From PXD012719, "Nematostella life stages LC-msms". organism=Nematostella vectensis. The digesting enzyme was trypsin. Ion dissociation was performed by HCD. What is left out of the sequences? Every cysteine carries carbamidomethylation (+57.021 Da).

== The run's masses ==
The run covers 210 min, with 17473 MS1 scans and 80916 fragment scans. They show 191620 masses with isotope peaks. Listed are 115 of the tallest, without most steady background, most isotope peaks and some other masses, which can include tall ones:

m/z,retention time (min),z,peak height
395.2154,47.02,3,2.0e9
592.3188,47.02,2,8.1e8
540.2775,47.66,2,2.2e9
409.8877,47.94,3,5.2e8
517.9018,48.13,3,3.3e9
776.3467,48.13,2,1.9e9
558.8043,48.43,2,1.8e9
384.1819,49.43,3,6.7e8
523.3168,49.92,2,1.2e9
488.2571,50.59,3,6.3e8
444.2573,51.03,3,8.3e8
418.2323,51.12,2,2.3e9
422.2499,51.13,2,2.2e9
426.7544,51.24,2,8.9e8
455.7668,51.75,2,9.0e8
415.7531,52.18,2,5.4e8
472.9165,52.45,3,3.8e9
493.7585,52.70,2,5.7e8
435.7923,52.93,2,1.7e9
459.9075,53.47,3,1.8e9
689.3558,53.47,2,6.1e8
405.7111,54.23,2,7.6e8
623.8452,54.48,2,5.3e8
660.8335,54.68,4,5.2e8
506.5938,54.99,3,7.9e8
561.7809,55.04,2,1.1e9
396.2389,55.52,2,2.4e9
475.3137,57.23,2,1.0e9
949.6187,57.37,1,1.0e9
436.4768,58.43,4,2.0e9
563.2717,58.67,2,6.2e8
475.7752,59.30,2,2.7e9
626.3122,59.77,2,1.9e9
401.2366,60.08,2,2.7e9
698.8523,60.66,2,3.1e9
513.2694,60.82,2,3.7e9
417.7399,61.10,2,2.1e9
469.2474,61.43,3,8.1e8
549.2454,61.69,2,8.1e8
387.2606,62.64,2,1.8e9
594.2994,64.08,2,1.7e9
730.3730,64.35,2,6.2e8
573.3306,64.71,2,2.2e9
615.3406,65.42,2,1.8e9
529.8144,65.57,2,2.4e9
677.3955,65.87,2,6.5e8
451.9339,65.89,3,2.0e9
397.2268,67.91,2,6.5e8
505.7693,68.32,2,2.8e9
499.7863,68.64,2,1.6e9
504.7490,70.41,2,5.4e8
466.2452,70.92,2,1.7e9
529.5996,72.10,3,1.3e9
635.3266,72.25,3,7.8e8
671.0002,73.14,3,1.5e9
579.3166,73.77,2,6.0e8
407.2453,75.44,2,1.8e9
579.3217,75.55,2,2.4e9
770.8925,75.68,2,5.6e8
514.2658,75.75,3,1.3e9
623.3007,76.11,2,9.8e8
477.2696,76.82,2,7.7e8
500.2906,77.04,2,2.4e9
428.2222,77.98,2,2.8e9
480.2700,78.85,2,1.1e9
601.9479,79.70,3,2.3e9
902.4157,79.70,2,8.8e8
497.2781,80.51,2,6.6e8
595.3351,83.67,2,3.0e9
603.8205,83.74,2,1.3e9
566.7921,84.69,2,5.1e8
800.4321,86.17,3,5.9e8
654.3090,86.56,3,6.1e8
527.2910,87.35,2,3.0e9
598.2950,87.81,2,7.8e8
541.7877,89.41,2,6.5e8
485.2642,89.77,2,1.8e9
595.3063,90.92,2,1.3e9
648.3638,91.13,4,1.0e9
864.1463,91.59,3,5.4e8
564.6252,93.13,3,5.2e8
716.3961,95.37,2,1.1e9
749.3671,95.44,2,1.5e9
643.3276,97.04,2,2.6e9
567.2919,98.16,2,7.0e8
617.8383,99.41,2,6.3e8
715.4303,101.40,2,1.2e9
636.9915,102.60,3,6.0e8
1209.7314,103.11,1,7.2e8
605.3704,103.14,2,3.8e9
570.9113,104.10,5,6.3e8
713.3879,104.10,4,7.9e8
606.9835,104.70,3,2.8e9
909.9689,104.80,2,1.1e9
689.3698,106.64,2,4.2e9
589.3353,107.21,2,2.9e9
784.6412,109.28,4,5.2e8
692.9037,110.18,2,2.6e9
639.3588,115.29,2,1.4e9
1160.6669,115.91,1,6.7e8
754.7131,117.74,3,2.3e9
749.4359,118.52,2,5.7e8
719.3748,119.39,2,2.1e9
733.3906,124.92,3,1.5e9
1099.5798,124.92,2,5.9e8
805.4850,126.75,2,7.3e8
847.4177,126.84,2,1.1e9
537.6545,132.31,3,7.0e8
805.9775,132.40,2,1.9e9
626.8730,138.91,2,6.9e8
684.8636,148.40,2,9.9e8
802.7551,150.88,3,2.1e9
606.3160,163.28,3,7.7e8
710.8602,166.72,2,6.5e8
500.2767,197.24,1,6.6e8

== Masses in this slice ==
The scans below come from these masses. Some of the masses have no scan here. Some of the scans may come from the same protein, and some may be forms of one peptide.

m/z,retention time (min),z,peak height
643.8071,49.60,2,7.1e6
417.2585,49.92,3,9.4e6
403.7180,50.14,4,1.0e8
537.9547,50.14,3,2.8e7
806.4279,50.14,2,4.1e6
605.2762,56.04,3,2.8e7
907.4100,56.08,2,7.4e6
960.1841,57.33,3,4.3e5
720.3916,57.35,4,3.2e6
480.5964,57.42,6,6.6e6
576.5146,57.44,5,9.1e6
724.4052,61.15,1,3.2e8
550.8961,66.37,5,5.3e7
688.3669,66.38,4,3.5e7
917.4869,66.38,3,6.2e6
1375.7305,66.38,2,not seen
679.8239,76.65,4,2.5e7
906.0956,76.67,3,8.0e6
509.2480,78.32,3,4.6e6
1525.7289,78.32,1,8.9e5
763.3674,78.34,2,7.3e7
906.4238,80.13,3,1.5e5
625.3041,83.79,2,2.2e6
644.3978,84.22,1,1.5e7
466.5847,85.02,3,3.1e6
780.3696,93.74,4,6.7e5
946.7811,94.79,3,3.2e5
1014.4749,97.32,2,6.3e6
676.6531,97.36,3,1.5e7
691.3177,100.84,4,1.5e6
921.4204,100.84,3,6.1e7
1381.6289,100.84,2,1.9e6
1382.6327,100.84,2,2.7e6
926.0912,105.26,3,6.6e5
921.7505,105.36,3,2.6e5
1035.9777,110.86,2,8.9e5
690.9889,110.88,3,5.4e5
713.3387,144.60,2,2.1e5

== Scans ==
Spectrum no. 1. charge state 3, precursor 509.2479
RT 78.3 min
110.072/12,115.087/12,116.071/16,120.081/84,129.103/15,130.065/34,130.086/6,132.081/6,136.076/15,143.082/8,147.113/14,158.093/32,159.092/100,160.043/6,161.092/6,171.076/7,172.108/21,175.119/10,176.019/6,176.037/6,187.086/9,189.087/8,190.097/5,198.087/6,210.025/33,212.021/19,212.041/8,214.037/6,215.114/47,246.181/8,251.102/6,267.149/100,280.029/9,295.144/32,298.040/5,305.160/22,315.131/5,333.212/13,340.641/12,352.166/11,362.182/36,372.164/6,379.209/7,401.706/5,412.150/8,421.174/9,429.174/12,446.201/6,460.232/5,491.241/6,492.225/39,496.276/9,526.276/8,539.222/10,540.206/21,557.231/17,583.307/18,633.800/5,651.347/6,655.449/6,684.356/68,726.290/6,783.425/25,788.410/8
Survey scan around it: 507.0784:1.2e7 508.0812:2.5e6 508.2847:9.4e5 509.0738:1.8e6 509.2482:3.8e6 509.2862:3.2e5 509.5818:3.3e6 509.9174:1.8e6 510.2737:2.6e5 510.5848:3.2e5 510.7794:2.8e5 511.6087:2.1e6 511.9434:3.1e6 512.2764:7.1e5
Annotation:
y1: 147.113
y2: 246.181
y3: 333.212
y4: 496.276
y5: 583.307
y6: 684.356
y7: 783.425
b3: 315.131
b4: 429.174
b5: 557.231
y1-H2O: 129.103
y1-NH3: 130.086
b4-NH3: 412.150
b5-H2O: 539.222
b5-NH3: 540.206
b6-NH3: 726.290
imm. Y: 136.076
imm. W: 159.092
Potential peptides:
1. QDANQWVTSYSVK	confident

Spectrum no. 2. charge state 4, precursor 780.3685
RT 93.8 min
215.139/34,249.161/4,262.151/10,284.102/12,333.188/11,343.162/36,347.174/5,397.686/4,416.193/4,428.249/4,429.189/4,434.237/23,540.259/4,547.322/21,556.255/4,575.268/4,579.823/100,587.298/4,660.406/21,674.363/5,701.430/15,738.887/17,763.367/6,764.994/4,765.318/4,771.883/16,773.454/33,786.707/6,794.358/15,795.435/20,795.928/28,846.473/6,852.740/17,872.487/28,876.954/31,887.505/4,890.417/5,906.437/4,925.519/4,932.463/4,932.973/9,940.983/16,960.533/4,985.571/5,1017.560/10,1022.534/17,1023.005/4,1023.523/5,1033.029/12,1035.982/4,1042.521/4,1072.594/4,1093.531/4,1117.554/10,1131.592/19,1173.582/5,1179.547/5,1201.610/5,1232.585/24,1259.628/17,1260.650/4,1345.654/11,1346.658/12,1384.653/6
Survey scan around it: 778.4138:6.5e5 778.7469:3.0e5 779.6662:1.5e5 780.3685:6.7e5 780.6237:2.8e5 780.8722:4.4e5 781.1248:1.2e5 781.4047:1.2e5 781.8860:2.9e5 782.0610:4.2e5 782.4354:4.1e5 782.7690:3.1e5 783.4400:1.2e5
Annotation:
y6: 701.430
y8: 925.519
y9: 1072.594
y11++: 674.363
y12++: 738.887
y13++: 795.435
y14++: 876.954
y15++: 940.983
y16++: 1022.534
b4: 416.193
y15-NH3++: 932.463
b6-H2O: 556.255
Potential peptides:
1. TGAWSAGSNDQYQYLEFQFSHPTKVTR	probable

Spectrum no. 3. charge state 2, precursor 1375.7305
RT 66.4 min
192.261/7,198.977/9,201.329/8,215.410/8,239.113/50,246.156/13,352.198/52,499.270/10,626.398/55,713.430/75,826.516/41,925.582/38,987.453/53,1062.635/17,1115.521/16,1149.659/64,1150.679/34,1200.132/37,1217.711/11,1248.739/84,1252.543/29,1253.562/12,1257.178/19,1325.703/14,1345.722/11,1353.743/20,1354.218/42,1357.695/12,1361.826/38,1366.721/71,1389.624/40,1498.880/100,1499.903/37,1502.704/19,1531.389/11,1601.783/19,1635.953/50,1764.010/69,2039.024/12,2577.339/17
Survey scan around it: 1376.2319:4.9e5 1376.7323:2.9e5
Annotation:
y2: 246.156
y6: 626.398
y7: 713.430
y8: 826.516
y9: 925.582
y10: 1062.635
y12: 1248.739
y13: 1361.826
y14: 1498.880
y15: 1635.953
y16: 1764.010
y22++: 1200.132
b2: 239.113
b3: 352.198
b4: 499.270
b9: 987.453
b10: 1115.521
b12: 1389.624
b13: 1502.704
b14: 1601.783
precursor-H2O++: 1366.721
Potential peptides:
1. THIFTGNTDQHHIVSHVISPAVIAR	confident

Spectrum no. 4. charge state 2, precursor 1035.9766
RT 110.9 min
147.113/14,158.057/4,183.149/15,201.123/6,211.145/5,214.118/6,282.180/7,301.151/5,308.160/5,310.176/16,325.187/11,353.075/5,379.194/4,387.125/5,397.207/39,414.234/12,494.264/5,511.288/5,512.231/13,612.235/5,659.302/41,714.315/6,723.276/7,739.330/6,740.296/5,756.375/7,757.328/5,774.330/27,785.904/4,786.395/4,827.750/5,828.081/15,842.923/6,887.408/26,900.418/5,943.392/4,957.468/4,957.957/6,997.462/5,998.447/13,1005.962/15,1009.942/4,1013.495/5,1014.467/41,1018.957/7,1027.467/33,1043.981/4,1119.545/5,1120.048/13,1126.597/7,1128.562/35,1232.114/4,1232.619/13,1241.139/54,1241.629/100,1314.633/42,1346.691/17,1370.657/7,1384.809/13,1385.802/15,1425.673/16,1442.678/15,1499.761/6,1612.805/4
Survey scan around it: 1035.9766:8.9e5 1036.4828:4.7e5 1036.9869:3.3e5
Annotation:
y1: 147.113
y2: 310.176
y3: 397.207
y4: 512.231
y5: 659.302
y6: 774.330
y7: 887.408
y9: 1128.562
y10: 1314.633
y11: 1442.678
y12++: 785.904
y13++: 842.923
y14++: 900.418
y15++: 957.468
b1: 158.057
b3: 387.125
b6: 757.328
b7: 943.392
y3-H2O: 379.194
y8-H2O: 997.462
y8-NH3: 998.447
y11-NH3: 1425.673
b5-NH3: 612.235
b6-NH3: 740.296
precursor-NH3++: 1027.467
Potential peptides:
1. [Carbamyl]-NNDNKQWLQLDFDSYK	probable

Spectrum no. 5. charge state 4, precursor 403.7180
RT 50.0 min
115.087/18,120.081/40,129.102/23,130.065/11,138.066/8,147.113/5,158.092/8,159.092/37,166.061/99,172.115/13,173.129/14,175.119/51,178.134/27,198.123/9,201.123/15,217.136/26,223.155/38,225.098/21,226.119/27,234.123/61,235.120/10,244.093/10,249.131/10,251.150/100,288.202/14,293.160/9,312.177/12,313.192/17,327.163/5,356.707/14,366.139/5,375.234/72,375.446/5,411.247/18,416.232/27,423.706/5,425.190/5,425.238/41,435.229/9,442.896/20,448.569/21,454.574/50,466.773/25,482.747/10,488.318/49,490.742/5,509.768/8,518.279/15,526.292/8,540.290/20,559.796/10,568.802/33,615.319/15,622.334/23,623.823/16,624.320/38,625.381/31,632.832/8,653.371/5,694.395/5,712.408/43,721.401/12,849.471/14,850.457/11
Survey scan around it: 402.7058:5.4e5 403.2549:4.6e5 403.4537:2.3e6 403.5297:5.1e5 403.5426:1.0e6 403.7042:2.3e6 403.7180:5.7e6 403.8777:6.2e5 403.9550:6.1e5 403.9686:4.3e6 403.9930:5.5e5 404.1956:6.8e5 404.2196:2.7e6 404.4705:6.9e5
Annotation:
y1: 175.119
y2: 288.202
y3: 375.234
y4: 488.318
y5: 625.381
y5++: 313.192
y6: 712.408
y6++: 356.707
y7: 849.471
y7++: 425.238
y8++: 518.279
y9++: 568.802
y10++: 632.832
y11+++: 454.574
y12++++: 375.446
b2: 251.150
y1-NH3: 158.092
y6-H2O: 694.395
y7-H2O++: 416.232
y8-NH3++: 509.768
y9-H2O++: 559.796
y10-H2O++: 623.823
y10-NH3++: 624.320
a2: 223.155
internal IS-CO: 173.129
internal PQ-CO: 198.123
internal IS: 201.123
internal HS: 225.098
internal PQ: 226.119
internal HP: 235.120
imm. W: 159.092
Potential peptides:
1. IHPQTWHSHISLR	confident

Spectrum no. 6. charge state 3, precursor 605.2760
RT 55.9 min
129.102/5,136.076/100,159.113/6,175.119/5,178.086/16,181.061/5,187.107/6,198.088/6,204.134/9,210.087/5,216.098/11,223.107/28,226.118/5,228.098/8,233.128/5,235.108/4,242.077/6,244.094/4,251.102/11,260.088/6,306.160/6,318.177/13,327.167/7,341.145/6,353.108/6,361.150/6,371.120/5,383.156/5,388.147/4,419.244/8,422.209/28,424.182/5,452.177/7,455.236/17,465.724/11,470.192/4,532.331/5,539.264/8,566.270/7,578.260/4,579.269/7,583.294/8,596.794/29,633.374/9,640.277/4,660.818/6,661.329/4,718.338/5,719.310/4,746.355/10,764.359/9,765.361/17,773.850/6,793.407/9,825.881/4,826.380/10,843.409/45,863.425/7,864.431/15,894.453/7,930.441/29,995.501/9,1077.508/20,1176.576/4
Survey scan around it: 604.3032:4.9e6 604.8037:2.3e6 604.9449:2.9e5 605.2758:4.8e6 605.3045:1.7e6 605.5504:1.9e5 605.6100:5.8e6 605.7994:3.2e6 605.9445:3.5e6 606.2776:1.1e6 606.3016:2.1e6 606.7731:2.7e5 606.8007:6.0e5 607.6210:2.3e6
Annotation:
y2: 204.134
y3: 318.177
y4: 455.236
y5: 583.294
y6: 746.355
y7: 843.409
y7++: 422.209
y8: 930.441
y8++: 465.724
y9: 1077.508
y9++: 539.264
y10: 1176.576
y12++: 660.818
y13++: 718.338
y15++: 825.881
b2: 251.102
y1-H2O: 129.102
y2-NH3: 187.107
y5-NH3: 566.270
y7-NH3: 826.380
y14-NH3++: 773.850
b3-H2O: 361.150
a2: 223.107
internal SQ-H2O: 198.088
internal SQ: 216.098
internal FS: 235.108
internal DGS-H2O: 242.077
internal QD: 244.094
internal DGS: 260.088
internal SQDG: 388.147
imm. Y: 136.076
Potential peptides:
1. YSQDGSVFSPYQHNGK	confident

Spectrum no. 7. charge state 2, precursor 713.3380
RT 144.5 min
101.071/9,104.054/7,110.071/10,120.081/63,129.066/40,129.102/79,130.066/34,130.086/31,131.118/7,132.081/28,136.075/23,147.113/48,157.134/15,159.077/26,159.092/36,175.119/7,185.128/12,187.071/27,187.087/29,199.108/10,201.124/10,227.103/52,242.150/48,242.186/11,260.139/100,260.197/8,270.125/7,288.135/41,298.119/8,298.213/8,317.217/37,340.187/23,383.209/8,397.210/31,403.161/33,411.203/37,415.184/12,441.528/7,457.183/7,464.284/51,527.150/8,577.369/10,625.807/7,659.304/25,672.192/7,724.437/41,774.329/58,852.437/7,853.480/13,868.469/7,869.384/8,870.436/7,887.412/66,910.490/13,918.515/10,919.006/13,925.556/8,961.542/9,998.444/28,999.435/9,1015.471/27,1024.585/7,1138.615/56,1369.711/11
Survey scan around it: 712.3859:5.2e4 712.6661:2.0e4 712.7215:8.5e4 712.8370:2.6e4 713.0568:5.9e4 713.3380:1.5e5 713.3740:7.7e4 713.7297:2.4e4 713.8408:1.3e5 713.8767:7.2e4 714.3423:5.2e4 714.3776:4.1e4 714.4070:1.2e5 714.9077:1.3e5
Against scan 4, this peptide measures about 645.28 Da lighter. Shared peaks include that scan's y1, y3, y5, y6 and y7. Shifted by that mass: that scan's b7 to 298.119 (b2 here).
Annotation:
y1: 147.113
y3: 397.210
y5: 659.304
y6: 774.329
y7: 887.412
y8: 1015.471
b2: 298.119
b3: 411.203
y1-H2O: 129.102
y1-NH3: 130.086
y8-NH3: 998.444
a2: 270.125
a3: 383.209
imm. Q: 101.071
imm. F: 120.081
imm. Y: 136.075
imm. W: 159.092
Potential peptides:
1. [Gln->pyro-Glu]-QWLQLDFDSYK	confident

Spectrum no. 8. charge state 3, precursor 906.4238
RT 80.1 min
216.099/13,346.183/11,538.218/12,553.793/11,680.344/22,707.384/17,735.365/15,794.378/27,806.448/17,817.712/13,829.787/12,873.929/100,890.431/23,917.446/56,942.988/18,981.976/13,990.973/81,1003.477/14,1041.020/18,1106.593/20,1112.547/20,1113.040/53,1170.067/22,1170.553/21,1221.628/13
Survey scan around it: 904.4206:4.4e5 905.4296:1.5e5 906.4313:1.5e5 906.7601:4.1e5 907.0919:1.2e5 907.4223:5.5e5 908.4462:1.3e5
Compared with scan 6, this peptide measures about 903.44 Da heavier. Moved by the same mass, divided by the ion's charge: scan 6's y3 to 1221.628 (y11 here), y7++ to 873.929 (y15++ here), y8++ to 917.446 (y16++ here), y9++ to 990.973 (y17++ here), y12++ to 1112.547 (y20++ here).
Annotation:
y3: 346.183
y6: 707.384
y7: 806.448
y10: 1106.593
y10++: 553.793
y11: 1221.628
y15++: 873.929
y16++: 917.446
y17++: 990.973
y20++: 1112.547
y21++: 1170.067
y13-NH3++: 735.365
y17-H2O++: 981.976
internal SQ: 216.099
y20++ isotope: 1113.040
Potential peptides:
1. YSQDGSVFSPYQHN[Deamidated]GKDVIFTGNR	probable

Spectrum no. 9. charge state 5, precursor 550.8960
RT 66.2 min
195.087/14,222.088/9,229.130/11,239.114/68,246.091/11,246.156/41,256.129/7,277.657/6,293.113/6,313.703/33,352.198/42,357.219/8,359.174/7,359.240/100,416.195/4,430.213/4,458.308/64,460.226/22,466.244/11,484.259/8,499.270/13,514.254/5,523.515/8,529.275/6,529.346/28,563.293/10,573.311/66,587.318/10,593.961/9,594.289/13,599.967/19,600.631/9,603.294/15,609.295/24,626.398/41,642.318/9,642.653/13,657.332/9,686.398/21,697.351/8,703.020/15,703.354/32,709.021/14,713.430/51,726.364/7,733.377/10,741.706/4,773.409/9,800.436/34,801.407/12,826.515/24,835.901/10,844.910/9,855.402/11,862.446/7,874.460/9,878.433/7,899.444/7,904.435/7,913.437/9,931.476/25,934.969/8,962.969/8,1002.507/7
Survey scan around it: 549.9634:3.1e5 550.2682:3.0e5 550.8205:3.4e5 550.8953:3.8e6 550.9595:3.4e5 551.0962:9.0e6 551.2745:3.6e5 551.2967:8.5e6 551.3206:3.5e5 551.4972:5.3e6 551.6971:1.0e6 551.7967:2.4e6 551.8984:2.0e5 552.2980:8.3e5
Same neutral mass as scan 3, in a different charge state and at about the same time. Recurring here: scan 3's b2, b3, b4, y2, y6, y7 and y8.
Annotation:
y2: 246.156
y3: 359.240
y4: 458.308
y5: 529.346
y6: 626.398
y6++: 313.703
y7: 713.430
y7++: 357.219
y8: 826.515
b2: 239.114
b3: 352.198
b4: 499.270
b6: 657.332
b15++: 844.910
b16++: 913.437
b16+++: 609.295
b17++: 962.969
b17+++: 642.318
b19+++: 709.021
y2-NH3: 229.130
b8-NH3: 855.402
b15-H2O++: 835.901
b16-H2O++: 904.435
internal SPA: 256.129
b17+++ isotope: 642.653
Potential peptides:
1. THIFTGNTDQHHIVSHVISPAVIAR	confident

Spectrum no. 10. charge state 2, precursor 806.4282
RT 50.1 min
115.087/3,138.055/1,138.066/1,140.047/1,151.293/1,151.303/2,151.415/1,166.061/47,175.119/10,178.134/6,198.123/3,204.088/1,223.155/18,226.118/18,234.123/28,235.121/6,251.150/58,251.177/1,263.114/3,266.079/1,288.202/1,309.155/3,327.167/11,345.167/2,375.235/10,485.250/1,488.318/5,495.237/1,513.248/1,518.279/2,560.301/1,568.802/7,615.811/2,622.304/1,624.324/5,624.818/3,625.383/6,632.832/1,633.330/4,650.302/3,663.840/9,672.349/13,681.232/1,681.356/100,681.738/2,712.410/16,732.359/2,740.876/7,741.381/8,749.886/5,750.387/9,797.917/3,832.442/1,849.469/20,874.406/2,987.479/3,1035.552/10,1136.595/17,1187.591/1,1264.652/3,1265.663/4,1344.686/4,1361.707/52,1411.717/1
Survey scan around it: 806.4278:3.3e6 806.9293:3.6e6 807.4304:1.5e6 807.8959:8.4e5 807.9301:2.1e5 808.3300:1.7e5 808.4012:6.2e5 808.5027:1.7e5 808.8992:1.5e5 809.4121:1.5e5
Same neutral mass as scan 5, at another charge and at about the same time. Shared peaks include scan 5's y3, y4, y5, y6, y7, y8++, y9++ and y10++.
Annotation:
y1: 175.119
y2: 288.202
y3: 375.235
y4: 488.318
y5: 625.383
y6: 712.410
y7: 849.469
y8: 1035.552
y8++: 518.279
y9: 1136.595
y9++: 568.802
y10: 1264.652
y10++: 632.832
y11: 1361.707
y11++: 681.356
y12++: 749.886
b2: 251.150
b8: 987.479
y7-NH3: 832.442
y11-NH3: 1344.686
y11-H2O++: 672.349
y12-H2O++: 740.876
a2: 223.155
precursor-NH3++: 797.917
internal PQ-CO: 198.123
internal PQ: 226.118
internal PQT-H2O: 309.155
internal PQT: 327.167
internal PQTW: 513.248
internal PQTWH: 650.302
y12-H2O++ isotope: 741.381
y10 isotope: 1265.663
Potential peptides:
1. IHPQTWHSHISLR	confident

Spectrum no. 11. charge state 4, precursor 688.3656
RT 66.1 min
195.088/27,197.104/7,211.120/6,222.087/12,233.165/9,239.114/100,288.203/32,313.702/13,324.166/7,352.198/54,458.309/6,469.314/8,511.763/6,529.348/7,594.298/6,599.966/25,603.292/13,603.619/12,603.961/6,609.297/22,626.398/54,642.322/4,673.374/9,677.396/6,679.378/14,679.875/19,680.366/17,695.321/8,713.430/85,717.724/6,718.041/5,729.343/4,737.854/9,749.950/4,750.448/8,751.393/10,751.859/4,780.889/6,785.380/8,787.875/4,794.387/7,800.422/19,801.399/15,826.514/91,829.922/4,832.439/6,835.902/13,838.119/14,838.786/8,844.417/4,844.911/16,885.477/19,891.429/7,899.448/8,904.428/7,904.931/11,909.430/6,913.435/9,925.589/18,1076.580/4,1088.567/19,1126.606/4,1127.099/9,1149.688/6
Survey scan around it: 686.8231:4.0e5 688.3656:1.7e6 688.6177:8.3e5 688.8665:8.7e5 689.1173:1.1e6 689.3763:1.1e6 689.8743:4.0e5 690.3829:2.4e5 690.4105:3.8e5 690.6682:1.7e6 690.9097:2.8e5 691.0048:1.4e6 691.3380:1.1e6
Same neutral mass as scan 9, at another charge and at about the same time. Recurring here: scan 9's b16+++, b17+++, y4, y5, y6, y6++, y7 and y8.
Annotation:
y4: 458.309
y5: 529.348
y6: 626.398
y6++: 313.702
y7: 713.430
y8: 826.514
y9: 925.589
y11: 1149.688
y14++: 749.950
y20+++: 717.724
y21++: 1126.606
y21+++: 751.393
y22+++: 800.422
y23+++: 838.119
b2: 239.114
b3: 352.198
b12++: 695.321
b13++: 751.859
b14++: 801.399
b15++: 844.911
b16++: 913.435
b16+++: 609.297
b17+++: 642.322
b15-H2O++: 835.902
b16-H2O++: 904.428
b16-NH3++: 904.931
a2: 211.120
internal VSH: 324.166
y21++ isotope: 1127.099
Potential peptides:
1. THIFTGNTDQHHIVSHVISPAVIAR	confident

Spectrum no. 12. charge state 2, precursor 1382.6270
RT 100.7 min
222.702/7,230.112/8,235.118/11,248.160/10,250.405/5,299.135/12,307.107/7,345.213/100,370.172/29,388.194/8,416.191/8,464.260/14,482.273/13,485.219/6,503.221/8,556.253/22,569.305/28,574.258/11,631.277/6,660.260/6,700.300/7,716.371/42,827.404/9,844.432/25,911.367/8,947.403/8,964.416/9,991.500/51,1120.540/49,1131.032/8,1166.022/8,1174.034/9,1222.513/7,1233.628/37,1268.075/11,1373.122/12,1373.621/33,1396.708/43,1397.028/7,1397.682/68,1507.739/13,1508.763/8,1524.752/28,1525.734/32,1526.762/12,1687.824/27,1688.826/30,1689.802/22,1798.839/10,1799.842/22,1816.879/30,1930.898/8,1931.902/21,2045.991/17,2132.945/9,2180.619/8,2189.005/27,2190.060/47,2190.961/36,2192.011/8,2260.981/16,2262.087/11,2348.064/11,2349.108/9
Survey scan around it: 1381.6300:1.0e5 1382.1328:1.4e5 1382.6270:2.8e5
Annotation:
y2: 248.160
y3: 345.213
y4: 482.273
y5: 569.305
y6: 716.371
y7: 844.432
y8: 991.500
y9: 1120.540
y10: 1233.628
y11: 1396.708
y12: 1524.752
y13: 1687.824
y15: 1930.898
y18: 2189.005
y20++: 1174.034
b3: 230.112
b4: 416.191
b5: 503.221
b6: 574.258
b7: 631.277
y4-H2O: 464.260
y7-NH3: 827.404
y12-NH3: 1507.739
y14-NH3: 1798.839
b5-H2O: 485.219
b6-H2O: 556.253
b8-H2O: 700.300
precursor-NH3++: 1373.122
internal HP: 235.118
precursor-NH3++ isotope: 1373.621
y13 isotope: 1688.826
y14-NH3 isotope: 1799.842
y15 isotope: 1931.902
Potential peptides:
1. TGAWSAGSNDQYQYLEFQFSHPTK at M+2	probable

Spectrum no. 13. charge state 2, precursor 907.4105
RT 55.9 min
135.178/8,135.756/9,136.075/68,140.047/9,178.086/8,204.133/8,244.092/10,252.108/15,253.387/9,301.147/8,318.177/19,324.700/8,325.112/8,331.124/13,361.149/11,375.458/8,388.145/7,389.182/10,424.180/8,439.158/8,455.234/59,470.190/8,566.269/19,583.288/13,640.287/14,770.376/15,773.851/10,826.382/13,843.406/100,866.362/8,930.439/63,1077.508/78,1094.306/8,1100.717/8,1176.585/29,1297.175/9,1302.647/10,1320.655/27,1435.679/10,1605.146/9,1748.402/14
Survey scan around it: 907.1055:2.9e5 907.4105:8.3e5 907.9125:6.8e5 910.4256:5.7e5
Same neutral mass as scan 6, in a different charge state and at about the same time. Recurring here: scan 6's y2, y3, y4, y5, y7, y8, y9 and y10.
Annotation:
y2: 204.133
y3: 318.177
y4: 455.234
y5: 583.288
y7: 843.406
y8: 930.439
y9: 1077.508
y10: 1176.585
y12: 1320.655
y13: 1435.679
y3-NH3: 301.147
y5-NH3: 566.269
y7-NH3: 826.382
y12-H2O: 1302.647
y14-NH3++: 773.851
b3-H2O: 361.149
b8-H2O: 866.362
internal QD: 244.092
internal HN: 252.108
internal SQD: 331.124
internal SQDG: 388.145
internal PYQ: 389.182
imm. Y: 136.075
Potential peptides:
1. YSQDGSVFSPYQHNGK	confident

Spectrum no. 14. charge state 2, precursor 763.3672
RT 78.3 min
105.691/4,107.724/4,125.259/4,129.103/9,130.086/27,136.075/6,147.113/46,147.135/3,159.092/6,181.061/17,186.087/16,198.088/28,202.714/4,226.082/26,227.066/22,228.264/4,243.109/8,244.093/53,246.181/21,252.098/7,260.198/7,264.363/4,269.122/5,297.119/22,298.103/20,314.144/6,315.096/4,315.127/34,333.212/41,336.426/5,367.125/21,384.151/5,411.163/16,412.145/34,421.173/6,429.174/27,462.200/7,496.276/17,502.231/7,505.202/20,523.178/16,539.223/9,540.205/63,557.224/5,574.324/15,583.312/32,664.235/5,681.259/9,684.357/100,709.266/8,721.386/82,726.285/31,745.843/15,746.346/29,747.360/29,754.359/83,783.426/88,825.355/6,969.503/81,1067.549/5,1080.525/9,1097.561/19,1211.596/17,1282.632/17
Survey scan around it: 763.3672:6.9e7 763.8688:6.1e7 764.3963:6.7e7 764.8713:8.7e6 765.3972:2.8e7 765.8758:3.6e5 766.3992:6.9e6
Same neutral mass as scan 1, at another charge and at about the same time. Shared peaks include that scan's b5, y1, y2, y3, y4, y5, y6 and y7.
Annotation:
y1: 147.113
y2: 246.181
y3: 333.212
y4: 496.276
y5: 583.312
y6: 684.357
y7: 783.426
y8: 969.503
y9: 1097.561
y10: 1211.596
y11: 1282.632
b2: 244.093
b3: 315.127
b4: 429.174
b5: 557.224
y1-H2O: 129.103
y1-NH3: 130.086
y9-NH3: 1080.525
b2-H2O: 226.082
b2-NH3: 227.066
b3-H2O: 297.119
b3-NH3: 298.103
b4-H2O: 411.163
b4-NH3: 412.145
b5-H2O: 539.223
b5-NH3: 540.205
b6-NH3: 726.285
b7-NH3: 825.355
precursor-H2O++: 754.359
internal AN: 186.087
internal NQ: 243.109
internal ANQ: 314.144
imm. Y: 136.075
imm. W: 159.092
Potential peptides:
1. QDANQWVTSYSVK	confident

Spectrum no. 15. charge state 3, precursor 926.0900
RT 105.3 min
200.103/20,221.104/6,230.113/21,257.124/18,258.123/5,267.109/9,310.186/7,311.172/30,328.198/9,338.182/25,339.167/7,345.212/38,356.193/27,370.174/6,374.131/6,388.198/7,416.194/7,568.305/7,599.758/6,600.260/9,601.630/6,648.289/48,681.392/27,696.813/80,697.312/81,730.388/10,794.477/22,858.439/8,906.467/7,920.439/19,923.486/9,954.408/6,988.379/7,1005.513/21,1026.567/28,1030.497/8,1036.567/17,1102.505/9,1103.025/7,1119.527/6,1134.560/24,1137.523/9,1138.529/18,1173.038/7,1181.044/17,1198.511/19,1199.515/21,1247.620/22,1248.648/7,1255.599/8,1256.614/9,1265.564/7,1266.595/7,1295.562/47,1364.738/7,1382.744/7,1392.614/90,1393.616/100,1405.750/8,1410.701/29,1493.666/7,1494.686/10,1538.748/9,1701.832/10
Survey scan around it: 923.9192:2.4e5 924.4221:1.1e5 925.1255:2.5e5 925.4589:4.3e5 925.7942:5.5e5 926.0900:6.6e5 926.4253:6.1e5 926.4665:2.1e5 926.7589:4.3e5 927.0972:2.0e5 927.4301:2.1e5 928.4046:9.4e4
Annotation: none
Potential peptides: unidentified

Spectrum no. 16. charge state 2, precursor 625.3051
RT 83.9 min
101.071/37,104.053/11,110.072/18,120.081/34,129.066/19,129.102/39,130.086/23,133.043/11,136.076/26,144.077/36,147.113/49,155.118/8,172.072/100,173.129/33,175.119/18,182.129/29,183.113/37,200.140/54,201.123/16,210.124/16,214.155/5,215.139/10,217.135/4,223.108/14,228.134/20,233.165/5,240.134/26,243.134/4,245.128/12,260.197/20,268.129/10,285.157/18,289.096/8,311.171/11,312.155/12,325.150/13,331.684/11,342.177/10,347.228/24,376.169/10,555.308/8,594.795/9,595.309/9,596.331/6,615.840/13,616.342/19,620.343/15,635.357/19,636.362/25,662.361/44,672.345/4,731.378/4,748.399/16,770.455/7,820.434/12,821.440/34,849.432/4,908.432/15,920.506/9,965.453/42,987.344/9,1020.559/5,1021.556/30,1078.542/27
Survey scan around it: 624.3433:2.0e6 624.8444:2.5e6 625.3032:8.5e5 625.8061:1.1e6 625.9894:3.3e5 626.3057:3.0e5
Annotation:
y1: 147.113
y2: 260.197
y3: 347.228
y5: 620.343
y6: 748.399
y7: 908.432
y8: 965.453
y9: 1078.542
b1: 172.072
b2: 285.157
b3: 342.177
y1-H2O: 129.102
y1-NH3: 130.086
y6-NH3: 731.378
b2-NH3: 268.129
b3-NH3: 325.150
a1: 144.077
imm. Q: 101.071
imm. C(cam): 133.043
Potential peptides:
1. [Carbamyl]-QLGCQCLSIK	probable

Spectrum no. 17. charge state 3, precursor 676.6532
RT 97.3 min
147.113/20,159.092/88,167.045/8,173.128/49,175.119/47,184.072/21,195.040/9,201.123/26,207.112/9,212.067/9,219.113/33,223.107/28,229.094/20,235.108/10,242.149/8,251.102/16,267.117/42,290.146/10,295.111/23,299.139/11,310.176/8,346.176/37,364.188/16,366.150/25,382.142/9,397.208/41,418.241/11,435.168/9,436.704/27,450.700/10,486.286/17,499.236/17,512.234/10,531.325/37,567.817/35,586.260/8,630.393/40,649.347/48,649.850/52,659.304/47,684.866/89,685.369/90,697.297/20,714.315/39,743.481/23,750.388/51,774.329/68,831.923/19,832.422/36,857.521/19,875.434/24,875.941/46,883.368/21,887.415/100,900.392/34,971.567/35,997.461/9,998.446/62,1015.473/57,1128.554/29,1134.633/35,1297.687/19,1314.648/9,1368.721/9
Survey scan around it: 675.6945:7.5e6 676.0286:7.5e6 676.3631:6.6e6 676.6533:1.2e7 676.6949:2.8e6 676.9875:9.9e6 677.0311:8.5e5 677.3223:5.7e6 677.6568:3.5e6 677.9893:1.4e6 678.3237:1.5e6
Against scan 4, the neutral mass is about 43.00 Da lighter. Recurring here: that scan's y2, y3, y4, y5, y6, y7, y9 and y10. Moved by the same mass: that scan's b6 to 714.315, b7 to 900.392.
Annotation:
y1: 147.113
y2: 310.176
y3: 397.208
y4: 512.234
y5: 659.304
y6: 774.329
y7: 887.415
y8: 1015.473
y9: 1128.554
y10: 1314.648
b2: 229.094
b5: 586.260
b6: 714.315
b7: 900.392
b7++: 450.700
y8-H2O: 997.461
y8-NH3: 998.446
y8-H2O++: 499.236
b2-NH3: 212.067
b6-NH3: 697.297
b7-NH3: 883.368
imm. W: 159.092
Potential peptides:
1. NNDNKQWLQLDFDSYK	confident

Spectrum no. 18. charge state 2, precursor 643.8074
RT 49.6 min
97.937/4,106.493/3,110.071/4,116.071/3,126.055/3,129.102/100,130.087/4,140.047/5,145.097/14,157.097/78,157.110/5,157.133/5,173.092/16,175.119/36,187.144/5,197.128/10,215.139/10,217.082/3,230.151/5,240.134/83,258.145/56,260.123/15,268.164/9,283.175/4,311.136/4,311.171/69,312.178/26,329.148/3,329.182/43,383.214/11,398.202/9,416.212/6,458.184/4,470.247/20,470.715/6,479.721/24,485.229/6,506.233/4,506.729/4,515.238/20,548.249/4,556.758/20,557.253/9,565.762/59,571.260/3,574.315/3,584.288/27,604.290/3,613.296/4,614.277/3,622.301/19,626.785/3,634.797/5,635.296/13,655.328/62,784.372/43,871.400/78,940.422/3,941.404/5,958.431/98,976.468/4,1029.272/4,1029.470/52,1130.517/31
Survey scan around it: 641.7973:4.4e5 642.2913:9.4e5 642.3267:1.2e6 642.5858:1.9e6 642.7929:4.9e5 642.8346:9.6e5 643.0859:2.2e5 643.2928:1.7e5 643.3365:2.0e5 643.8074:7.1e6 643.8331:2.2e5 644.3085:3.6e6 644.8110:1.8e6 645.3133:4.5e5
Annotation:
y1: 175.119
y2: 312.178
y3: 383.214
y4: 470.247
y5: 584.288
y6: 655.328
y7: 784.372
y8: 871.400
y9: 958.431
y9++: 479.721
y10: 1029.470
y10++: 515.238
y11: 1130.517
y11++: 565.762
b1: 157.097
b2: 258.145
b3: 329.182
b4: 416.212
b11++: 556.758
y1-H2O: 157.110
y9-H2O: 940.422
y9-NH3: 941.404
y9-H2O++: 470.715
y10-H2O++: 506.233
y10-NH3++: 506.729
y11-NH3++: 557.253
b2-H2O: 240.134
b3-H2O: 311.171
b4-H2O: 398.202
b5-H2O: 485.229
b6-H2O: 614.277
a1: 129.102
a2: 230.151
precursor-H2O++: 634.797
precursor-NH3++: 635.296
internal TA-CO: 145.097
internal TA: 173.092
internal SE: 217.082
internal TAS: 260.123
imm. H: 110.071
Potential peptides:
1. [Carbamyl]-ITASSEANSAHR	probable

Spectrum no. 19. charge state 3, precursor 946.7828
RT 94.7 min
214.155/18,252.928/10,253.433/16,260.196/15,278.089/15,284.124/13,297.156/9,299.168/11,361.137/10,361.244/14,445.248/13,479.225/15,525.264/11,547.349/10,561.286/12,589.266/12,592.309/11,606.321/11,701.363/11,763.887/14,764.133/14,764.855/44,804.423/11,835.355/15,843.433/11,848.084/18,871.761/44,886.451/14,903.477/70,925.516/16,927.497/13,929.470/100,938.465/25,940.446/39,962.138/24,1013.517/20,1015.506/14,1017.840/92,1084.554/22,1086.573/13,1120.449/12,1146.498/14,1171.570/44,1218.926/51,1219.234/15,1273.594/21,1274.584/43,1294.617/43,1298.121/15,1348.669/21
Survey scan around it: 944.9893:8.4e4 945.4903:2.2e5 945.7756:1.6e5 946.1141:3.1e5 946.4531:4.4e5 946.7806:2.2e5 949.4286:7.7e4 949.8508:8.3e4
Annotation:
y2: 260.196
y3: 361.244
y5: 547.349
y9: 1013.517
y10: 1084.554
y11: 1171.570
b3: 299.168
a2: 214.155
precursor-H2O+++: 940.446
Potential peptides:
1. QLGCQCLSIKDSQ[Deamidated]FSASSEYSVTLK at M+1	unlikely
2. QLGCQ[Deamidated]CLSIKDSQFSASSEYSVTLK at M+1	unlikely
3. Q[Deamidated]LGCQCLSIKDSQFSASSEYSVTLK at M+1	unlikely
4. QLGCQCLSIKDSQFSASSEYSVTLK at M+2	unlikely
The extra dalton could be deamidation or an isotope peak.

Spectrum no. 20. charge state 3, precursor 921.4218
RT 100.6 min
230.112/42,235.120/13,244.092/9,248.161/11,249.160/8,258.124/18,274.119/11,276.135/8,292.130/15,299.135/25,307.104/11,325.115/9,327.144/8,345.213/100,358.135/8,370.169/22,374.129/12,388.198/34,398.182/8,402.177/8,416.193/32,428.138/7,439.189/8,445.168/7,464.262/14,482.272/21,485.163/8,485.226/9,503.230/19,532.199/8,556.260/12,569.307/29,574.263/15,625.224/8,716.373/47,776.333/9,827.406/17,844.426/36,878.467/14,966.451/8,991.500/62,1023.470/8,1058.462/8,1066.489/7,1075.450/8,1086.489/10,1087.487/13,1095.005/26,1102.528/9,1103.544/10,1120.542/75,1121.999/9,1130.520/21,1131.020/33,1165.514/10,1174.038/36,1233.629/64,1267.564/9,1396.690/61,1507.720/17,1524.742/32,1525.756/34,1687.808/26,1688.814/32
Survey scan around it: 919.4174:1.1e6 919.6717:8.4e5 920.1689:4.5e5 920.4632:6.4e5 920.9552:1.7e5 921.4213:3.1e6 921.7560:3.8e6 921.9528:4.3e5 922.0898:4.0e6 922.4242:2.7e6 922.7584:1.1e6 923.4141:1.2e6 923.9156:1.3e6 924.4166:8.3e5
Annotation:
y2: 248.161
y3: 345.213
y4: 482.272
y5: 569.307
y6: 716.373
y7: 844.426
y8: 991.500
y9: 1120.542
y10: 1233.629
y11: 1396.690
y12: 1524.742
y13: 1687.808
y17++: 1066.489
y18++: 1095.005
y19++: 1130.520
y20++: 1174.038
b3: 230.112
b4: 416.193
b5: 503.230
b6: 574.263
b11: 1075.450
y4-H2O: 464.262
y7-NH3: 827.406
y9-H2O: 1102.528
y12-NH3: 1507.720
y18-NH3++: 1086.489
y19-NH3++: 1121.999
y20-NH3++: 1165.514
b4-H2O: 398.182
a4: 388.198
internal HP: 235.120
internal DQ: 244.092
internal AW: 258.124
internal WS: 274.119
internal FQ: 276.135
internal QY: 292.130
internal NDQ: 358.135
internal GSND: 374.129
internal GAWS: 402.177
internal SNDQ: 445.168
y19++ isotope: 1131.020
y12 isotope: 1525.756
y13 isotope: 1688.814
Potential peptides:
1. TGAWSAGSNDQYQYLEFQFSHPTK	confident

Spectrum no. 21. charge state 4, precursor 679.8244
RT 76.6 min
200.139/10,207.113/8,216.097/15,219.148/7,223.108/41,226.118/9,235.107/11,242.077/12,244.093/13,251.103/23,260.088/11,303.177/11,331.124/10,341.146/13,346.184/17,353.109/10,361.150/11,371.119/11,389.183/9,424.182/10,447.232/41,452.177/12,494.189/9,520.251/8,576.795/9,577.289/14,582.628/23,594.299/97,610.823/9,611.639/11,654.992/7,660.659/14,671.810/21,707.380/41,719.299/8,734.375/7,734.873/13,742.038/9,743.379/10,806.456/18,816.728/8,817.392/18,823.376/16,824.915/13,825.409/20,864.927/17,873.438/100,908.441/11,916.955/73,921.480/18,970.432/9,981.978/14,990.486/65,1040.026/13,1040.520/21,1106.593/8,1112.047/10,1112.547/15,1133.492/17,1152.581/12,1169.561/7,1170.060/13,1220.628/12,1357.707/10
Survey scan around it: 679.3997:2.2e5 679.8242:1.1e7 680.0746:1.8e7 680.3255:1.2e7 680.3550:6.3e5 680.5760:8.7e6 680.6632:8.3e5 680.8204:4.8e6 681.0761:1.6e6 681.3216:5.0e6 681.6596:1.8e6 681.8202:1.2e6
Compared with scan 8, the neutral mass is about 0.98 Da lighter. Recurring here: that scan's y3, y6, y7 and y10. Shifted by that mass, divided by the ion's charge: that scan's y11 to 1220.628, y15++ to 873.438, y16++ to 916.955, y17++ to 990.486, y20++ to 1112.047.
Annotation:
y3: 346.184
y4: 447.232
y5: 594.299
y6: 707.380
y7: 806.456
y8: 921.480
y10: 1106.593
y11: 1220.628
y11++: 610.823
y12: 1357.707
y13++: 743.379
y14++: 824.915
y15++: 873.438
y15+++: 582.628
y16++: 916.955
y16+++: 611.639
y17++: 990.486
y17+++: 660.659
y18++: 1040.026
y20++: 1112.047
y21++: 1169.561
b2: 251.103
b4: 494.189
y13-H2O++: 734.375
y13-NH3++: 734.873
y15-NH3++: 864.927
y16-NH3++: 908.441
y17-NH3++: 981.978
b3-H2O: 361.150
b7-H2O: 719.299
a2: 223.108
internal FS-CO: 207.113
internal SQ: 216.097
internal FS: 235.107
internal DGS-H2O: 242.077
internal QD: 244.093
internal DGS: 260.088
internal SQD: 331.124
internal PYQ: 389.183
y18++ isotope: 1040.520
y20++ isotope: 1112.547
y21++ isotope: 1170.060
Potential peptides:
1. YSQDGSVFSPYQHNGKDVIFTGNR	confident

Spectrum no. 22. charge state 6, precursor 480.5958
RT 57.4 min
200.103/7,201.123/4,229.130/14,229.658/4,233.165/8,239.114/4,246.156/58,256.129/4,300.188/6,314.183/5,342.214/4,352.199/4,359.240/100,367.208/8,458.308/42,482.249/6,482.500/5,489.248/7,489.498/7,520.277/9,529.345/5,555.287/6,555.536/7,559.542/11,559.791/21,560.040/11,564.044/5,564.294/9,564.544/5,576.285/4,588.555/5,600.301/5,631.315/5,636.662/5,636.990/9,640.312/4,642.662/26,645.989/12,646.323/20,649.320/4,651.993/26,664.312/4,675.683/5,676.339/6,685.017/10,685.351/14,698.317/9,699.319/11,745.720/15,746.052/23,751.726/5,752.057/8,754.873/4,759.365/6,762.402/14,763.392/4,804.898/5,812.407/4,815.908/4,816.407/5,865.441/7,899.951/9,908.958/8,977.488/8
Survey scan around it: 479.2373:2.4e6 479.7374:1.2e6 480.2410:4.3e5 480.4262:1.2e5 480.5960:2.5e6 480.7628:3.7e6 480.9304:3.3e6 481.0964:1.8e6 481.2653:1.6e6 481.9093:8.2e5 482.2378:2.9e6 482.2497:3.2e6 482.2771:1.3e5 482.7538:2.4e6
Compared with scan 9, the neutral mass is about 128.09 Da heavier. Recurring here: that scan's y2, y3, y4 and y5. Shifted by that mass, divided by the ion's charge: that scan's b2 to 367.208 (b3 here), b15++ to 908.958 (b16++ here), b16++ to 977.488 (b17++ here), b16+++ to 651.993 (b17+++ here), b17+++ to 685.017 (b18+++ here).
Annotation:
y2: 246.156
y3: 359.240
y4: 458.308
y4++: 229.658
y5: 529.345
b3: 367.208
b5++: 314.183
b13++: 759.365
b14++: 815.908
b15++: 865.441
b16++: 908.958
b17++: 977.488
b17+++: 651.993
b18+++: 685.017
b20+++: 751.726
y2-NH3: 229.130
y3-NH3: 342.214
b16-H2O++: 899.951
internal IS: 201.123
internal TH: 239.114
internal SPA: 256.129
internal THI: 352.199
b18+++ isotope: 685.351
b20+++ isotope: 752.057
b14++ isotope: 816.407
Potential peptides:
1. KTHIFTGNTDQHHIVSHVISPAVIAR	confident

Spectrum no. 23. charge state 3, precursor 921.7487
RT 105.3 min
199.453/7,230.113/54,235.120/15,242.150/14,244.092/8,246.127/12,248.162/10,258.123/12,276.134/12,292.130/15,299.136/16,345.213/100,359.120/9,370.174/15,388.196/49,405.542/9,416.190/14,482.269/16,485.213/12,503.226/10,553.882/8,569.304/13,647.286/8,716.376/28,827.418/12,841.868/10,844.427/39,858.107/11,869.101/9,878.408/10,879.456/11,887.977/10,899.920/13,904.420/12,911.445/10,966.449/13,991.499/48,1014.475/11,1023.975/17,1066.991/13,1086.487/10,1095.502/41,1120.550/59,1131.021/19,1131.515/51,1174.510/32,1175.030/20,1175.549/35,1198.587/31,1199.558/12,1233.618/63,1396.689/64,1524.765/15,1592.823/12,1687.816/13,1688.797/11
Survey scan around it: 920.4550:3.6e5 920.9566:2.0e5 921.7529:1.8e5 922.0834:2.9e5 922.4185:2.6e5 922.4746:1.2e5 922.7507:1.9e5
Against scan 20, this peptide measures about 0.98 Da heavier. Recurring here: scan 20's y6, y7, y8, y9, y10, y11, y12 and y13. Shifted by that mass, divided by the ion's charge: that scan's y17++ to 1066.991, y18++ to 1095.502, y19++ to 1131.021, y20++ to 1174.510.
Annotation:
y2: 248.162
y3: 345.213
y4: 482.269
y5: 569.304
y6: 716.376
y7: 844.427
y8: 991.499
y9: 1120.550
y10: 1233.618
y11: 1396.689
y12: 1524.765
y13: 1687.816
y15++: 966.449
y17++: 1066.991
y18++: 1095.502
y19++: 1131.021
y20++: 1174.510
b3: 230.113
b4: 416.190
b5: 503.226
y7-NH3: 827.418
y14-H2O++: 899.920
y16-H2O++: 1014.475
y18-H2O++: 1086.487
b5-H2O: 485.213
a4: 388.196
internal HP: 235.120
internal AW: 258.123
internal FQ: 276.134
internal YQ: 292.130
internal NDQ[Deamidated]: 359.120
Potential peptides:
1. TGAWSAGSNDQ[Deamidated]YQYLEFQFSHPTK	possible
2. TGAWSAGSN[Deamidated]DQYQYLEFQFSHPTK	unlikely
3. TGAWSAGSNDQYQ[Deamidated]YLEFQFSHPTK	unlikely
Same sequence; the site is what is uncertain.

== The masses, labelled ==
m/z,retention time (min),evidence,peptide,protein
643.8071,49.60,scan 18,[Carbamyl]-ITASSEANSAHR,Uncharacterized protein (A7SV43)
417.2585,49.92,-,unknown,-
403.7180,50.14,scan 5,IHPQTWHSHISLR,Uncharacterized protein (A7SV43)
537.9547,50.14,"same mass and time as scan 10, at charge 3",IHPQTWHSHISLR,Uncharacterized protein (A7SV43)
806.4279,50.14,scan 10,IHPQTWHSHISLR,Uncharacterized protein (A7SV43)
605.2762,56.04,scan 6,YSQDGSVFSPYQHNGK,Uncharacterized protein (A7SV43)
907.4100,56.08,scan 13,YSQDGSVFSPYQHNGK,Uncharacterized protein (A7SV43)
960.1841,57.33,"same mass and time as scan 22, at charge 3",KTHIFTGNTDQHHIVSHVISPAVIAR,Uncharacterized protein (A7SV43)
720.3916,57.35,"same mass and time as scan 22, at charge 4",KTHIFTGNTDQHHIVSHVISPAVIAR,Uncharacterized protein (A7SV43)
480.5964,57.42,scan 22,KTHIFTGNTDQHHIVSHVISPAVIAR,Uncharacterized protein (A7SV43)
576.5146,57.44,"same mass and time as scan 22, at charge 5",KTHIFTGNTDQHHIVSHVISPAVIAR,Uncharacterized protein (A7SV43)
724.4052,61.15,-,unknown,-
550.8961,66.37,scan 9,THIFTGNTDQHHIVSHVISPAVIAR,Uncharacterized protein (A7SV43)
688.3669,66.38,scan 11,THIFTGNTDQHHIVSHVISPAVIAR,Uncharacterized protein (A7SV43)
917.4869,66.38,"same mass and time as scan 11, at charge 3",THIFTGNTDQHHIVSHVISPAVIAR,Uncharacterized protein (A7SV43)
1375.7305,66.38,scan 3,THIFTGNTDQHHIVSHVISPAVIAR,Uncharacterized protein (A7SV43)
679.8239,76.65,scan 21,YSQDGSVFSPYQHNGKDVIFTGNR,Uncharacterized protein (A7SV43)
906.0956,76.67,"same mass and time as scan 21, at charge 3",YSQDGSVFSPYQHNGKDVIFTGNR,Uncharacterized protein (A7SV43)
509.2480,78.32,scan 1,QDANQWVTSYSVK,Uncharacterized protein (A7SV43)
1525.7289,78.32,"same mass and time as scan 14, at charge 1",QDANQWVTSYSVK,Uncharacterized protein (A7SV43)
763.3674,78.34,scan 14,QDANQWVTSYSVK,Uncharacterized protein (A7SV43)
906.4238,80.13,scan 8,YSQDGSVFSPYQHN[Deamidated]GKDVIFTGNR,Uncharacterized protein (A7SV43)
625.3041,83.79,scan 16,[Carbamyl]-QLGCQCLSIK,Uncharacterized protein (A7SV43)
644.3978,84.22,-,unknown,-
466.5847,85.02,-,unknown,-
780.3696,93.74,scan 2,TGAWSAGSNDQYQYLEFQFSHPTKVTR,Uncharacterized protein (A7SV43)
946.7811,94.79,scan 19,QLGCQCLSIKDSQ[Deamidated]FSASSEYSVTLK at M+1 (uncertain),Uncharacterized protein (A7SV43)
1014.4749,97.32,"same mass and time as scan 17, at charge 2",NNDNKQWLQLDFDSYK,Uncharacterized protein (A7SV43)
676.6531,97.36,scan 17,NNDNKQWLQLDFDSYK,Uncharacterized protein (A7SV43)
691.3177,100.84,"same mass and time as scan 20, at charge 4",TGAWSAGSNDQYQYLEFQFSHPTK,Uncharacterized protein (A7SV43)
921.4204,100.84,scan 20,TGAWSAGSNDQYQYLEFQFSHPTK,Uncharacterized protein (A7SV43)
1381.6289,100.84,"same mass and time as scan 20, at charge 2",TGAWSAGSNDQYQYLEFQFSHPTK,Uncharacterized protein (A7SV43)
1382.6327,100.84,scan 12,TGAWSAGSNDQYQYLEFQFSHPTK at M+2,Uncharacterized protein (A7SV43)
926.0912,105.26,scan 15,unknown,-
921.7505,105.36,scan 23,TGAWSAGSNDQ[Deamidated]YQYLEFQFSHPTK (site uncertain),Uncharacterized protein (A7SV43)
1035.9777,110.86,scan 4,[Carbamyl]-NNDNKQWLQLDFDSYK,Uncharacterized protein (A7SV43)
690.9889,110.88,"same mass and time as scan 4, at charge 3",[Carbamyl]-NNDNKQWLQLDFDSYK,Uncharacterized protein (A7SV43)
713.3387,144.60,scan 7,[Gln->pyro-Glu]-QWLQLDFDSYK,Uncharacterized protein (A7SV43)

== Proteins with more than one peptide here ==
- Scans 1, 2, 3, 4, 5, 6, 7, 8, 9, 10, 11, 12, 13, 14, 16, 17, 18, 19, 20, 21, 22 and 23: 13 peptides of Uncharacterized protein (NEMVEDRAFT_v1g247592, A7SV43). These scans cover residues 823-834, 849-875, 910-935, 939-951, 972-996, 1018-1033 and 1044-1080 of its 1323 residues.